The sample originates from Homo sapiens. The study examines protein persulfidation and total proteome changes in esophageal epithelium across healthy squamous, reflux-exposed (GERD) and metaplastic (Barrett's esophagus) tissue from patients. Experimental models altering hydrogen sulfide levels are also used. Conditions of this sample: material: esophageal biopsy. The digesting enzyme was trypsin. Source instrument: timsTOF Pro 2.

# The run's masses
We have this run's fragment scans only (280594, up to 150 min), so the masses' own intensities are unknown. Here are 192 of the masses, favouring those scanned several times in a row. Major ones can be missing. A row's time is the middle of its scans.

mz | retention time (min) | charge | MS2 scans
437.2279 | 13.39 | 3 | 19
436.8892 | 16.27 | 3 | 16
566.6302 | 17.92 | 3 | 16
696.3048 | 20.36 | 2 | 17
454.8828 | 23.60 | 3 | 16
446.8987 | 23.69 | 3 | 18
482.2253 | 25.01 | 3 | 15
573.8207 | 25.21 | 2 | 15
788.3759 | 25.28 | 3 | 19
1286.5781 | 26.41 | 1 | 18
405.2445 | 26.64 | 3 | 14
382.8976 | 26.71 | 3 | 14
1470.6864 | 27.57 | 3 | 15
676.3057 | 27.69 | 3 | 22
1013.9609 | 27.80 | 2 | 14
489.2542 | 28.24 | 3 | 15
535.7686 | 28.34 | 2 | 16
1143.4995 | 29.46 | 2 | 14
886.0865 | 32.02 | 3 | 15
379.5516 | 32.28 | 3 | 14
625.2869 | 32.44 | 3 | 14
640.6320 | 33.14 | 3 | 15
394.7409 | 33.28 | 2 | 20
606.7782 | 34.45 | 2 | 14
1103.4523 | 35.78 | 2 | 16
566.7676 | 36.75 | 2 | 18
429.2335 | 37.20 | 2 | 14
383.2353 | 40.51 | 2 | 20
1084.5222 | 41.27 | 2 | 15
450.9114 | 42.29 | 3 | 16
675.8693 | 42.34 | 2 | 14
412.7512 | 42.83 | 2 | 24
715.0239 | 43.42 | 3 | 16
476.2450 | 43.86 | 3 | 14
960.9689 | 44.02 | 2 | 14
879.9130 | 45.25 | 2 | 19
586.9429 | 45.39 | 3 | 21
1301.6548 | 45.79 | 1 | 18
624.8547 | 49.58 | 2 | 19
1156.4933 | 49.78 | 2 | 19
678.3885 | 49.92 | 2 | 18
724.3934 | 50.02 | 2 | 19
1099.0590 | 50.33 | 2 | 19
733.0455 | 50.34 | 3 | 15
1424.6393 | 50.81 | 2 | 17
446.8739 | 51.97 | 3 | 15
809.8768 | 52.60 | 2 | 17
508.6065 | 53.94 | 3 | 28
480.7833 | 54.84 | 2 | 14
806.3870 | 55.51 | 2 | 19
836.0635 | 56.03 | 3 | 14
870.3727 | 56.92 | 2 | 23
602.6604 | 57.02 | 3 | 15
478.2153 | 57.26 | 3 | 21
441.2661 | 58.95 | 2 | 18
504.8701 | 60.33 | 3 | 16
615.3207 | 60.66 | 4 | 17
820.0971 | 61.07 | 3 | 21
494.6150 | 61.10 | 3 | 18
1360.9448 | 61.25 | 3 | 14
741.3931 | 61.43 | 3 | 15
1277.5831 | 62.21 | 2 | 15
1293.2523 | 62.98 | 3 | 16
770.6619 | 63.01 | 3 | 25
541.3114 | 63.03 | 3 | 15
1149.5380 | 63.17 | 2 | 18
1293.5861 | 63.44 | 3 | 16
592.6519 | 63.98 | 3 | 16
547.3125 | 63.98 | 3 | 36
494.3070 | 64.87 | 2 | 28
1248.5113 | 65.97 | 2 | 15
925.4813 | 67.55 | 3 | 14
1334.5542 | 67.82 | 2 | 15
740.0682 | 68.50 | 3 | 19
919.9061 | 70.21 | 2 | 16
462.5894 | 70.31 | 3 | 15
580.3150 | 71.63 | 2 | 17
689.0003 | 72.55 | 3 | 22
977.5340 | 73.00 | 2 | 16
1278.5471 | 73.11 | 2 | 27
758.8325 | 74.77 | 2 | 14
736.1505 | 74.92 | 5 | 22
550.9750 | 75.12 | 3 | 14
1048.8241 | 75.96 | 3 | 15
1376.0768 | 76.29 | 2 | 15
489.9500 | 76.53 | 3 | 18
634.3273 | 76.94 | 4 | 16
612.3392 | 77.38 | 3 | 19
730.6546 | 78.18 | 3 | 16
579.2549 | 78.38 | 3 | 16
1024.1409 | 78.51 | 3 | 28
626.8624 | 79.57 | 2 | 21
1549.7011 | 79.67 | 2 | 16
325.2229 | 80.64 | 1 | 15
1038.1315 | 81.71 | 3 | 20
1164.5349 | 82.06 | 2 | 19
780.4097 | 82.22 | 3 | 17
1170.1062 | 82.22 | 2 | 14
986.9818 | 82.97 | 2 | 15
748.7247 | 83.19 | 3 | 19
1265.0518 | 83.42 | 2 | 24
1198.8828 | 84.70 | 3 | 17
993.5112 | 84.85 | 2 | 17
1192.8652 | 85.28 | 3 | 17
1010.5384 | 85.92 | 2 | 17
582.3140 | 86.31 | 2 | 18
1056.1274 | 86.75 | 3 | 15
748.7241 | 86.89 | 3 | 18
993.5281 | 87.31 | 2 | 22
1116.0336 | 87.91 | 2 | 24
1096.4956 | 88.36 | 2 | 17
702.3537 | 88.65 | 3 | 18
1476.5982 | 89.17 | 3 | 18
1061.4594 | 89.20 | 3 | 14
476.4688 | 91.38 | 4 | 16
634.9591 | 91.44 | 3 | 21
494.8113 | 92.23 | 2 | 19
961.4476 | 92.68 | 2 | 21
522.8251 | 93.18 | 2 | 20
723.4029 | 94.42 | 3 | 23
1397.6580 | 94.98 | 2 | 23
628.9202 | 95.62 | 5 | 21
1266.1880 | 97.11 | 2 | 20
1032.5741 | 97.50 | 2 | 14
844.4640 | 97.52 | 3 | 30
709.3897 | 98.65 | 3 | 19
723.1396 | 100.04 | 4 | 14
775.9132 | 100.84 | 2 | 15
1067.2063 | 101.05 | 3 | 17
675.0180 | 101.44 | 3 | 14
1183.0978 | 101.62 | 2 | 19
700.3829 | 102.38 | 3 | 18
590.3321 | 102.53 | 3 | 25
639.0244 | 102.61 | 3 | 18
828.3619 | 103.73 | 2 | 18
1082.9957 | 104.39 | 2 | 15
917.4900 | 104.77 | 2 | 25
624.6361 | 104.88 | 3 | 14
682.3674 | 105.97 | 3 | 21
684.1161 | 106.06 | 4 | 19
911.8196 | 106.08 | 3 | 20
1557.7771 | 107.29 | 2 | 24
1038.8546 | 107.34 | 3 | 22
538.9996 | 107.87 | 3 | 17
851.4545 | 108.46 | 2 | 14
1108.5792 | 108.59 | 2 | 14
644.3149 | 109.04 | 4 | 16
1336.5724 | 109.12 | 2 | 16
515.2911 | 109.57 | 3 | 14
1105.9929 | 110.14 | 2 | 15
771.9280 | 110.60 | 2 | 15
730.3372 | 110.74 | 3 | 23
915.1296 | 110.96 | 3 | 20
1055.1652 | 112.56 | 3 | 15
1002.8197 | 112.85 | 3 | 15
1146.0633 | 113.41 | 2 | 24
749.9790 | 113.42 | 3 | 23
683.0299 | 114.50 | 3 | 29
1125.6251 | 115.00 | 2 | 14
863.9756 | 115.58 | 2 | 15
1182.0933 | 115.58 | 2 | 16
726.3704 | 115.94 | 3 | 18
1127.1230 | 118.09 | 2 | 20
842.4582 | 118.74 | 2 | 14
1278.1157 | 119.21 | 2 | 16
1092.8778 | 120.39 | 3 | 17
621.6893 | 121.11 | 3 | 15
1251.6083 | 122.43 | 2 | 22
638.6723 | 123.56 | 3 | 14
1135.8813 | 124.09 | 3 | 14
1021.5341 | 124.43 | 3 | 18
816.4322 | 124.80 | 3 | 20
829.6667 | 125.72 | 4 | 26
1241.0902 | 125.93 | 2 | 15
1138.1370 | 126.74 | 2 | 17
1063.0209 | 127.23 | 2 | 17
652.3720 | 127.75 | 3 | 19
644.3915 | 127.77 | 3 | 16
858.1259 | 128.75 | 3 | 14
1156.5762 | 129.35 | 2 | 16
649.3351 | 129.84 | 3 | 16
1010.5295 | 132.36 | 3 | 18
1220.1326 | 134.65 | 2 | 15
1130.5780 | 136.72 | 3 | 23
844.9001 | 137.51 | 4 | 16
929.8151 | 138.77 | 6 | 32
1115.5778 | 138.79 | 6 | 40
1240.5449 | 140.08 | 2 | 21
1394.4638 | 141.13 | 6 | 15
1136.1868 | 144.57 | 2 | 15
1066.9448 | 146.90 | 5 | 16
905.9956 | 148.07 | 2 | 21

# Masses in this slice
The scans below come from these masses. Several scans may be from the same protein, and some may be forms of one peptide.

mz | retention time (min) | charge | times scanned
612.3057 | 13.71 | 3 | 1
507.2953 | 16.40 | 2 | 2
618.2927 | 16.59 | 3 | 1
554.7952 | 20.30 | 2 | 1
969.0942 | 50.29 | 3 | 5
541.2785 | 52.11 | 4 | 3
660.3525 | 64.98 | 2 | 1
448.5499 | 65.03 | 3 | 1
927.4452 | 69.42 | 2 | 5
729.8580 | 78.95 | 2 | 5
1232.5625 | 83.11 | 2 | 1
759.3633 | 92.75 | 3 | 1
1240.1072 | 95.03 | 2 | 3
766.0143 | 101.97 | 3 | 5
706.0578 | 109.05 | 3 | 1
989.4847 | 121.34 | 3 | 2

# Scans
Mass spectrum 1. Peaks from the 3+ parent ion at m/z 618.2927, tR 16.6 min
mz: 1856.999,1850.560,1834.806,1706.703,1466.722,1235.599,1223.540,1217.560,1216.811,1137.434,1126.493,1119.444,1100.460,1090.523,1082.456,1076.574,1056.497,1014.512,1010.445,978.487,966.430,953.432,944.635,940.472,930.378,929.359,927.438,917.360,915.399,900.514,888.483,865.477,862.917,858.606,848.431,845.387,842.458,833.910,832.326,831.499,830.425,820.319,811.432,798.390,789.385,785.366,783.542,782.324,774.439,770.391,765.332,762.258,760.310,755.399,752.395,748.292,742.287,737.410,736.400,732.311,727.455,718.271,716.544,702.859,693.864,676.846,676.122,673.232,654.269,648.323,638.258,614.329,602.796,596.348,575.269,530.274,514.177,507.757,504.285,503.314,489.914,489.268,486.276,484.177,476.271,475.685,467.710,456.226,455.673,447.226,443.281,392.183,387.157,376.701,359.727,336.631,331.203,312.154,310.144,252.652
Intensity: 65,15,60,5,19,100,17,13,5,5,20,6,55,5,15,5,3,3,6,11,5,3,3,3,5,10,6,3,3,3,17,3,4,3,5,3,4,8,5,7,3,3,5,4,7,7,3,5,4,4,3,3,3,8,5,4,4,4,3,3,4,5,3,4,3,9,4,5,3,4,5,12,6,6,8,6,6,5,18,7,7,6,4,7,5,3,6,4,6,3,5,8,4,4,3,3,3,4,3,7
Putative IDs: {"EGAEDKM(ox)TSGDVLSNRK": 0.90}
Peak labels:
y4^2	252.652
b4	387.157
b5-H2O	484.177
y4-H2O	486.276
y4	504.285
y10-NH3^2	530.274
y14-H2O^2	789.385
y14^2	798.390
y15^2	833.910
b16-NH3^2	845.387
y8	888.483
y10	1076.574
b11-H2O	1119.444
b11	1137.434
y13	1466.722

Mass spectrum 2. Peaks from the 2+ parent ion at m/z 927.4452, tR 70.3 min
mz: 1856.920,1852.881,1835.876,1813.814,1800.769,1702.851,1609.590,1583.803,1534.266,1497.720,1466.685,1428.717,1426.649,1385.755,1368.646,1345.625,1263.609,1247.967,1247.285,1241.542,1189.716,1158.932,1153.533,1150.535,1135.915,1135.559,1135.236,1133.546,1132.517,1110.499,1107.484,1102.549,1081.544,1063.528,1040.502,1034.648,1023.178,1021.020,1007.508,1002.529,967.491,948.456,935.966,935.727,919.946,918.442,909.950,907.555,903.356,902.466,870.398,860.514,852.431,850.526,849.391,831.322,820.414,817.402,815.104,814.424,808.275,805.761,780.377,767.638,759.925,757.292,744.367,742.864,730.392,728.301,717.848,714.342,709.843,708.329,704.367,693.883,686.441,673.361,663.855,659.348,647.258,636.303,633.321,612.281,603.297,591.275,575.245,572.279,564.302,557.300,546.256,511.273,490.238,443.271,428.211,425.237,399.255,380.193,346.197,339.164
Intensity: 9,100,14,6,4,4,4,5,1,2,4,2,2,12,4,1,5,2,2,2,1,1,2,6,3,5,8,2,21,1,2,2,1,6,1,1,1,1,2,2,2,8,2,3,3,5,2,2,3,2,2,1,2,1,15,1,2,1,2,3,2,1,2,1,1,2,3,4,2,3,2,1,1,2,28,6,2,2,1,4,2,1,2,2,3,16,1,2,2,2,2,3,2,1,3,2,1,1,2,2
Putative IDs: {"TPSAAYLW(ox)VGTGASEAEK": 0.40, "other": 0.60}
Peak labels:
b4-H2O	339.164
b5	428.211
b6	591.275
b7	704.367
y9	849.391
prec-H2O^2	918.442
y10	948.456
y11-H2O	1132.517
y11	1150.535
y12	1263.609
y14	1497.720

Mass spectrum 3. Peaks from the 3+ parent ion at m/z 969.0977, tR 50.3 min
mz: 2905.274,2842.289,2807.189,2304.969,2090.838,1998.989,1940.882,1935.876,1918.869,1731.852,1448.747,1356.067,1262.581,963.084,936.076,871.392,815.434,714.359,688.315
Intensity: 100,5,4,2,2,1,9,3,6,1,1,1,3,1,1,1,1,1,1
Putative IDs: {"VPFDAATLHTSTAM(ox)AAQHGM(ox)DDDGTGQK": 0.30, "other": 0.70}
Peak labels:
b8	815.434
y27^3	936.076
prec-H2O^3	963.084
y20	2090.838
y22	2304.969
prec	2905.274

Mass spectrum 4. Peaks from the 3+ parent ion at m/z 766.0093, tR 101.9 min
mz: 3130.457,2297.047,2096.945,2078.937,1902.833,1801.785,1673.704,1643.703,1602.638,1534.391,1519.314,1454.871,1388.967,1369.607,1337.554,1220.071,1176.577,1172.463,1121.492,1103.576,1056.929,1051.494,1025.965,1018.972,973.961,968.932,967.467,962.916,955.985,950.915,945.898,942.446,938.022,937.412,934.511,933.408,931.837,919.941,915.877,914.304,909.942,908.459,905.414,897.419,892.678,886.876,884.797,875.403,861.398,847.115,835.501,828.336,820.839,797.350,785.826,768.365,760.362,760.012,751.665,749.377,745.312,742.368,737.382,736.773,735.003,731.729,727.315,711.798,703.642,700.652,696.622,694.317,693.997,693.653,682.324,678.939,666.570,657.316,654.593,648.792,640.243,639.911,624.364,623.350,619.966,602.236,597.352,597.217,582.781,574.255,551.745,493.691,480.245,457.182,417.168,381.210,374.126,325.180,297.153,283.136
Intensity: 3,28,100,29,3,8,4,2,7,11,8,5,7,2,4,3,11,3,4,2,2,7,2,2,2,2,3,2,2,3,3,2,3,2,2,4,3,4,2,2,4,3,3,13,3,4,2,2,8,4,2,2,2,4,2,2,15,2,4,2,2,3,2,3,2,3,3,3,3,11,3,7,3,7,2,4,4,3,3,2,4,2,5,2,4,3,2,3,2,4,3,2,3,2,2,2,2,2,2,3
Putative IDs: not identified

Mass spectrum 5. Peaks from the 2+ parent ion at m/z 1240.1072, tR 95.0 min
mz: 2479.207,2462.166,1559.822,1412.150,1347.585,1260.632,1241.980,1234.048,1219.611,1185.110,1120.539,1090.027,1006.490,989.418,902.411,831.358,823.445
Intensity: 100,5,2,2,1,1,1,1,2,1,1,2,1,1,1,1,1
Putative IDs: {"VSNGAGTM(ox)SVSLVADENPFAQGALK": 0.60, "other": 0.40}
Peak labels:
b10-H2O	902.411
b12	1120.539
b13	1219.611
y12	1260.632
y15	1559.822

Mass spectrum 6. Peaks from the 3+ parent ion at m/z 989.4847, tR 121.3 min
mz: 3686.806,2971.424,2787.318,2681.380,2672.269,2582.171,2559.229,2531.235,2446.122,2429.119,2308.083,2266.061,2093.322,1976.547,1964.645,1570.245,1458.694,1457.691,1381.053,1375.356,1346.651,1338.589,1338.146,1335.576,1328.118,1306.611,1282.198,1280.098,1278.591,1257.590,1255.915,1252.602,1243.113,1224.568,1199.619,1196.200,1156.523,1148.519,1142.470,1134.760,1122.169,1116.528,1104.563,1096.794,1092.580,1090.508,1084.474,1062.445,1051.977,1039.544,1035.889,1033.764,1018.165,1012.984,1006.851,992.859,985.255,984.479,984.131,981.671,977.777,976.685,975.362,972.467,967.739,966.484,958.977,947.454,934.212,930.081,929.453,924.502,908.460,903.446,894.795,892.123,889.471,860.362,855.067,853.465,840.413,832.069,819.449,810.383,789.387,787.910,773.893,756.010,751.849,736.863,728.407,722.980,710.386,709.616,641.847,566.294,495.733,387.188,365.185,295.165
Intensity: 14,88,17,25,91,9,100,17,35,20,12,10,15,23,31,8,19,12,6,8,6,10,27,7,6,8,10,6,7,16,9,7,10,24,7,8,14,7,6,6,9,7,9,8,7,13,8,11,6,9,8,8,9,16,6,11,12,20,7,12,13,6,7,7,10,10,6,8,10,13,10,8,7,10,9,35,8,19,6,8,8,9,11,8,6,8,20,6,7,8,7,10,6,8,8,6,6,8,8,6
Putative IDs: {"IEGSNKVPVDPATYGQFYGGDSYIILY": 0.80, "other": 0.20}
Peak labels:
y2	295.165
b4	387.188
b7-H2O	710.386
b7	728.407
b9	924.502
b10	1039.544
b24^2	1280.098
b25-NH3^2	1328.118
b22-NH3	2266.061
b23-NH3	2429.119
b23	2446.122
b24	2559.229
b25	2672.269

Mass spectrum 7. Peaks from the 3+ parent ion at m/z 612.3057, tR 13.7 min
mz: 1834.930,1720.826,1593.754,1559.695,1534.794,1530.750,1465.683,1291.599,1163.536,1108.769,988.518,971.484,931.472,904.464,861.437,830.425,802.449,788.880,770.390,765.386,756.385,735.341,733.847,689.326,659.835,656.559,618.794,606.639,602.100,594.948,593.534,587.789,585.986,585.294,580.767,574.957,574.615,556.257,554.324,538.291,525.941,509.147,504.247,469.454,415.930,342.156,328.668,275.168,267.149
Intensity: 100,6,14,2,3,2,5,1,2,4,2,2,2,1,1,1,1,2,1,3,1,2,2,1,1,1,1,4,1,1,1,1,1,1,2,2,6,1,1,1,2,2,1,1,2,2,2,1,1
Putative IDs: {"IKQM(ox)TTQGEELREQK": 0.90}
Peak labels:
y2	275.168
prec-NH3^3	606.639
y11^2	659.835
y13-NH3^2	788.880
y6	802.449
y14^2	861.437
b8	904.464
y7	931.472
y8-NH3	971.484
y8	988.518
y12	1465.683
y13	1593.754
prec	1834.930

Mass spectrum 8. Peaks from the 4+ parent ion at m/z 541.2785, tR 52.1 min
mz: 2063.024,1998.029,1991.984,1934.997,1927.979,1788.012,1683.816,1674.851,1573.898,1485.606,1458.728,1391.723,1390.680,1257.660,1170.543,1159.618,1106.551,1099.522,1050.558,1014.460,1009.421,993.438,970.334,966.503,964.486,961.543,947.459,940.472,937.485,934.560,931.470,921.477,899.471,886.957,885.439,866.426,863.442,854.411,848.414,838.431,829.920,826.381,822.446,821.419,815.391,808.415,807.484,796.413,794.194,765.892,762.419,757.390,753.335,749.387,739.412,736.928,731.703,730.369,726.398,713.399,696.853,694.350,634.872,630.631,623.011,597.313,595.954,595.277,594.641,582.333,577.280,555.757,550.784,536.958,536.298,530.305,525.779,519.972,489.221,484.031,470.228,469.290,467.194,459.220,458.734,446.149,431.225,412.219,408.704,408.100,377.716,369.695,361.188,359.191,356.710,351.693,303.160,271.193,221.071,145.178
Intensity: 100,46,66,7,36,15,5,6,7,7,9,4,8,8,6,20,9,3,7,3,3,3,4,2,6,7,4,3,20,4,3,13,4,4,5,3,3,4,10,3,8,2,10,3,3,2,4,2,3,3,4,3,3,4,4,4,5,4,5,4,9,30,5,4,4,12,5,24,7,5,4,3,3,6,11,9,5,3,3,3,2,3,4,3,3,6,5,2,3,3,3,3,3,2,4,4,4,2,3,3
Putative IDs: {"VAGM(ox)LQRPDQLDKVEQYR": 0.99}
Peak labels:
y8^2	525.779
y4-H2O	577.280
y4	595.277
y5	694.350
y6	822.446
y7	937.485
y8	1050.558
y11	1390.680
y13	1674.851
y15	1934.997
y16	1991.984
y17	2063.024

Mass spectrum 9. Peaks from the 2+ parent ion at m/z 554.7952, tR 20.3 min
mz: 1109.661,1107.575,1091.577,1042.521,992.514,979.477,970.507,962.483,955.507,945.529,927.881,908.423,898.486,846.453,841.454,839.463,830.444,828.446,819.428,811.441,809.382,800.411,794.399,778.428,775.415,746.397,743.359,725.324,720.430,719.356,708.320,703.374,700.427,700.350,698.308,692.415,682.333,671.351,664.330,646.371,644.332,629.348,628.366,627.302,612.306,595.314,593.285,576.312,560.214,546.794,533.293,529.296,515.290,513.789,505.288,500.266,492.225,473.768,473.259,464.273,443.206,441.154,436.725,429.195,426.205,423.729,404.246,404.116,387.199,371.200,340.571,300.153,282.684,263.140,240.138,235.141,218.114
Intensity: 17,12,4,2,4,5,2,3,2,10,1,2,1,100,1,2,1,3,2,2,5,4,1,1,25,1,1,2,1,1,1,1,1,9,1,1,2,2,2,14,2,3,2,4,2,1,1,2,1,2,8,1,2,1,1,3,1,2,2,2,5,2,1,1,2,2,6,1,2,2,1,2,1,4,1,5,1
Putative IDs: {"YVAEIEKEK": 0.99}
Peak labels:
a2	235.141
b2	263.140
int VAE	300.153
y3	404.246
y7^2	423.729
y8^2	473.259
int EIEK	500.266
y4-H2O	515.290
y4	533.293
b5	576.312
y5-H2O	628.366
y5-NH3	629.348
y5	646.371
y6	775.415
y7-H2O	828.446
y7	846.453
y8	945.529
b8	962.483

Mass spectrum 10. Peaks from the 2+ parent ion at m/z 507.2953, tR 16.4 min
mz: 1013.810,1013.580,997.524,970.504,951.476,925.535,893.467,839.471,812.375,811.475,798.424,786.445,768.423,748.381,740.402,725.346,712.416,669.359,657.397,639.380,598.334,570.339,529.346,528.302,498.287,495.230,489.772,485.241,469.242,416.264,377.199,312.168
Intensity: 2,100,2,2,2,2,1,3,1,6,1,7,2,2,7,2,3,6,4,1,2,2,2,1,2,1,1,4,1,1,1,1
Putative IDs: {"AREQLAAVR": 0.99}
Peak labels:
y4	416.264
b4	485.241
prec-H2O^2	498.287
y5	529.346
b5	598.334
y6	657.397
b6	669.359
b7	740.402
y7-H2O	768.423
y7	786.445
a8	811.475
b8	839.471
y8-NH3	925.535
prec	1013.580

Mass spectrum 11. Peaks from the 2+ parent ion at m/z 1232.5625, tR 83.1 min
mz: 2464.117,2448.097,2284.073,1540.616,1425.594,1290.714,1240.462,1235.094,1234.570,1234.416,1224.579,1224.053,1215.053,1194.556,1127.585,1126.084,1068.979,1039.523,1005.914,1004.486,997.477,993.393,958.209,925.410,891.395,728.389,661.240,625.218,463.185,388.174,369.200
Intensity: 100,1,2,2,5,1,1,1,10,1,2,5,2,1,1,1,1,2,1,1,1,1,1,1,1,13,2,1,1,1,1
Putative IDs: {"IEGSNKVPVDPATYGQFYGGDSY": 0.60, "other": 0.40}
Peak labels:
y6	661.240
b7	728.389
y9	993.393
b10	1039.523
prec-NH3^2	1224.053
y11-NH3	1240.462
y13	1425.594
y14	1540.616
prec	2464.117

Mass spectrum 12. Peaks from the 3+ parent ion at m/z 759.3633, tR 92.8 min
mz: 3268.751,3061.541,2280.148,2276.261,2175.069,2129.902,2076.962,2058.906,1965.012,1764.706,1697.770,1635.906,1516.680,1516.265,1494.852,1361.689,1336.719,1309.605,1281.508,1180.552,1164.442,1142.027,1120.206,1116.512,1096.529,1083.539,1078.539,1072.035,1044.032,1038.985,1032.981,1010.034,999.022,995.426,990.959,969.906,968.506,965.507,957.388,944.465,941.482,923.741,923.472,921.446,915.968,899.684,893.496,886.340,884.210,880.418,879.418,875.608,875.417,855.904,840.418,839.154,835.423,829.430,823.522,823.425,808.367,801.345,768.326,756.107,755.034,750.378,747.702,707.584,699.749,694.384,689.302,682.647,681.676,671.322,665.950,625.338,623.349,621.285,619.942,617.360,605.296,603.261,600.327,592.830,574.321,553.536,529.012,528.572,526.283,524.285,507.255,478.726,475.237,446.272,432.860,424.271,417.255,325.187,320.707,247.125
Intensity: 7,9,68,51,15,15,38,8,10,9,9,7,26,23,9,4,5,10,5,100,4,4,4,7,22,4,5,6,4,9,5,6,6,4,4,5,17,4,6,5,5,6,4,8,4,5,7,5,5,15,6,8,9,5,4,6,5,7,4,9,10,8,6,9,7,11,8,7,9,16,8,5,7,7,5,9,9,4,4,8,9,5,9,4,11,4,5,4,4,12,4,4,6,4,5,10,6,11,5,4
Putative IDs: {"AQPVQVAEGSEPDGFW(kyn)EALGGK": 0.25, "other": 0.75}
Peak labels:
int QPV	325.187
b5-NH3	507.255
b5	524.285
y6	574.321
b6	623.349
b7	694.384
b8	823.425
y20^2	1038.985
b11	1096.529
y11	1180.552
y12	1309.605
y20	2076.962

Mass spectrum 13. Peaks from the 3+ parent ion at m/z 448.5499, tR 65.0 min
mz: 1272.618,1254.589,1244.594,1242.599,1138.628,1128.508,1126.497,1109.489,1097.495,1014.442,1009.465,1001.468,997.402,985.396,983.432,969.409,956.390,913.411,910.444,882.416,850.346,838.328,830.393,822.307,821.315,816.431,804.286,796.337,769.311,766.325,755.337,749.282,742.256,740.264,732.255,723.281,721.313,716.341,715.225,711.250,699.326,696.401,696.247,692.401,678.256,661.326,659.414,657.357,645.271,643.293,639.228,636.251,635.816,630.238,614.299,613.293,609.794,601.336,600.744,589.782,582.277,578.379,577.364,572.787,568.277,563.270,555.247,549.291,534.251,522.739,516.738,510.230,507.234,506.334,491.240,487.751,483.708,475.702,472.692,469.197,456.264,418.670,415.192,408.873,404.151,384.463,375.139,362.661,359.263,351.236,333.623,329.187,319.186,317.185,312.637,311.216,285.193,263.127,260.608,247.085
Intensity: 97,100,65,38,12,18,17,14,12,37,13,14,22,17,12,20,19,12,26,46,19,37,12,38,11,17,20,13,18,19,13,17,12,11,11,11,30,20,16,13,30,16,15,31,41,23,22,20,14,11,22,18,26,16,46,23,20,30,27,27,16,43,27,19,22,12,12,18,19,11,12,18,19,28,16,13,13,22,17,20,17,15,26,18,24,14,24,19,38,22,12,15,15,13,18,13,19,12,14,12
Putative IDs: {"AGALNSNDAFVLK, carrying an aluminium ion in place of three protons (+23.958 Da) at an undetermined site": 0.90}
Peak labels:
y3	359.263
y4	506.334
y9-H2O^2	507.234
y10^2	572.787
y5	577.364
y6-NH3	699.326
b8-H2O	749.282
b9-NH3	821.315
y7	830.393
b9	838.328
b10	985.396
y9-NH3	1014.442
y12-H2O	1254.589
y12	1272.618

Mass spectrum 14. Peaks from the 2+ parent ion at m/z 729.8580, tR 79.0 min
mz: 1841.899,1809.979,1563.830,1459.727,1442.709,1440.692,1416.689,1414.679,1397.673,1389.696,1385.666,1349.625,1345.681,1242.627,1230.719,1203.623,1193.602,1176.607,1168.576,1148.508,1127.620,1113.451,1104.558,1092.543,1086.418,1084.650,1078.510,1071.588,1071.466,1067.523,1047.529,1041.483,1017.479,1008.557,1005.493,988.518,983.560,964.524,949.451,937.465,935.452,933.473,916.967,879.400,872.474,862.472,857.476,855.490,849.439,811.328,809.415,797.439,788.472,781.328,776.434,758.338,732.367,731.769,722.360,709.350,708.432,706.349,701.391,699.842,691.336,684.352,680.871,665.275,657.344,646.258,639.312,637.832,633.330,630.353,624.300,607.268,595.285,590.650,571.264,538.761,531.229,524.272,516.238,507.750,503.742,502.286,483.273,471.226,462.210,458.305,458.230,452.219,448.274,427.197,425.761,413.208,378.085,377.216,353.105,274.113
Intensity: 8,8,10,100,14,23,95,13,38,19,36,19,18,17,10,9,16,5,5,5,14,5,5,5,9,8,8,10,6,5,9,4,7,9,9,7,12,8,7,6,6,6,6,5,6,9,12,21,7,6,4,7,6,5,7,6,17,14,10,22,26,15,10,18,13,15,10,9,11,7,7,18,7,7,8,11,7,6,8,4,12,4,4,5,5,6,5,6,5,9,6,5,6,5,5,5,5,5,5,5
Putative IDs: no peptide assigned

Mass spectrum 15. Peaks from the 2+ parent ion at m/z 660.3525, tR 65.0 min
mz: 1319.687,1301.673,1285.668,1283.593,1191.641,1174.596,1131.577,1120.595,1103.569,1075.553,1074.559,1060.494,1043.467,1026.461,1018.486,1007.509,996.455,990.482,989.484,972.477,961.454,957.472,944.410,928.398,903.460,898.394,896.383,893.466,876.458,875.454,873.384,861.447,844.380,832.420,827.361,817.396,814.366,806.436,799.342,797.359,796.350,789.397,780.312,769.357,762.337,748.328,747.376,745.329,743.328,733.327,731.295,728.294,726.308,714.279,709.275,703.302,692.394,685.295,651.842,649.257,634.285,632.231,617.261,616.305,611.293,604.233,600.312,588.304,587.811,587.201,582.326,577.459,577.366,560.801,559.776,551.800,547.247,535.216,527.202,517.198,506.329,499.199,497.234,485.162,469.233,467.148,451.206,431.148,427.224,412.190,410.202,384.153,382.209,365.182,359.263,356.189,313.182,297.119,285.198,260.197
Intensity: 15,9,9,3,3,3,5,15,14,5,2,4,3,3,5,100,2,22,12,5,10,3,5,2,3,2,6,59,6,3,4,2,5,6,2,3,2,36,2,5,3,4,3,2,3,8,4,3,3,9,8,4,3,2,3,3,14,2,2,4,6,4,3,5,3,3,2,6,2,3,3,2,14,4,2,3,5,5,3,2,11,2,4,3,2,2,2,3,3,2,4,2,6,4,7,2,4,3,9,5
Compared with scan 13, this peptide measures about 23.94 Da lighter. The peaks in common include scan 13's y3, y4 and y5.
Putative IDs: {"AGALNSNDAFVLK": 0.99}
Peak labels:
y2	260.197
b4	313.182
int GALN	356.189
y3	359.263
b5-NH3	410.202
b5	427.224
int NSND	431.148
b6-NH3	497.234
y4	506.329
y10-H2O^2	551.800
y10^2	560.801
y5	577.366
y11-NH3^2	587.811
prec-NH3^2	651.842
y6	692.394
b8-NH3	726.308
b8	743.328
b9-H2O	796.350
y7	806.436
b9	814.366
y8-H2O	875.454
y8	893.466
b10-NH3	944.410
y9-NH3	990.482
y9	1007.509
b11-NH3	1043.467
b11	1060.494
y10-NH3	1103.569
y10	1120.595
y11-NH3	1174.596
y11	1191.641
prec	1319.687

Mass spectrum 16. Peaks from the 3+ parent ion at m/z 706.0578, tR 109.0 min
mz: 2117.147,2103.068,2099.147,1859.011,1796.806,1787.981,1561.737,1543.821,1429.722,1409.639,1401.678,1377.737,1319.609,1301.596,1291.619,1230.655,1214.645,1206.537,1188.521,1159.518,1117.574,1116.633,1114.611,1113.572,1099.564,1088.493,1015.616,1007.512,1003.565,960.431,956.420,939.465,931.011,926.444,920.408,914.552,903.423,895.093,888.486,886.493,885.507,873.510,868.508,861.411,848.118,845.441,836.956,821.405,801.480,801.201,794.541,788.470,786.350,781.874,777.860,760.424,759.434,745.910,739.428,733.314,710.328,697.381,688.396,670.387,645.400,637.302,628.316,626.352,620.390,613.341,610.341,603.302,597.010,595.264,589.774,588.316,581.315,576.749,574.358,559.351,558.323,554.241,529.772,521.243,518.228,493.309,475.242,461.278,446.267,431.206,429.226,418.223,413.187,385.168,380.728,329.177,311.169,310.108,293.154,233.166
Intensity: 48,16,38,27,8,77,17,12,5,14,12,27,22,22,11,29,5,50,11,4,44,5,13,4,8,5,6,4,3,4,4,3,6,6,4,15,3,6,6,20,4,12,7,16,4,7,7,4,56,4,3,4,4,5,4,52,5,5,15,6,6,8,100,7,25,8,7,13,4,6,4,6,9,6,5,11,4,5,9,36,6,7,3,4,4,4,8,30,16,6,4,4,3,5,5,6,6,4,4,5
Putative IDs: {"EKAPSIIFIDELDAIGTKR": 0.99}
Peak labels:
b3-H2O	311.169
b3	329.177
y4	461.278
int PSIIF	558.323
y5	574.358
b6	626.352
y6	645.400
b7	739.428
y13^2	745.910
y7	760.424
y15-H2O^2	836.956
y8	873.510
b8	886.493
y10-H2O	1099.564
b10	1114.611
y10	1117.574
y11	1230.655
y12	1377.737
y16	1787.981
y17	1859.011

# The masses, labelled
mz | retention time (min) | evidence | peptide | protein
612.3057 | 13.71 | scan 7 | IKQM(ox)TTQGEELREQK | GOLGA4
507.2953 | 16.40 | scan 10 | AREQLAAVR | UBXN1
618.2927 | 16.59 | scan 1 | EGAEDKM(ox)TSGDVLSNRK | BPNT2
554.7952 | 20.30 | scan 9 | YVAEIEKEK | PSMA7
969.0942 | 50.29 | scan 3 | VPFDAATLHTSTAM(ox)AAQHGM(ox)DDDGTGQK (only a guess) | GSN, if the peptide is right
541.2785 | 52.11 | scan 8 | VAGM(ox)LQRPDQLDKVEQYR | EXOC3
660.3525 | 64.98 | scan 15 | AGALNSNDAFVLK | GSN
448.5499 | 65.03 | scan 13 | AGALNSNDAFVLK with an aluminium ion in place of three protons (+23.958 Da) (unlocalised) | GSN
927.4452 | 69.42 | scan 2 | TPSAAYLW(ox)VGTGASEAEK (only a guess) | GSN, if the peptide is right
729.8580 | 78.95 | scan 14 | no label | -
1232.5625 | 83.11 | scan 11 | IEGSNKVPVDPATYGQFYGGDSY (uncertain) | GSN, if the peptide is right
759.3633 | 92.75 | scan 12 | AQPVQVAEGSEPDGFW(kyn)EALGGK (only a guess) | GSN, if the peptide is right
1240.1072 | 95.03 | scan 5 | VSNGAGTM(ox)SVSLVADENPFAQGALK (uncertain) | GSN, if the peptide is right
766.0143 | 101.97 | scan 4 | no label | -
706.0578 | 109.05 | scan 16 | EKAPSIIFIDELDAIGTKR | PSMC3
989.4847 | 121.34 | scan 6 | IEGSNKVPVDPATYGQFYGGDSYIILY (uncertain) | GSN, if the peptide is right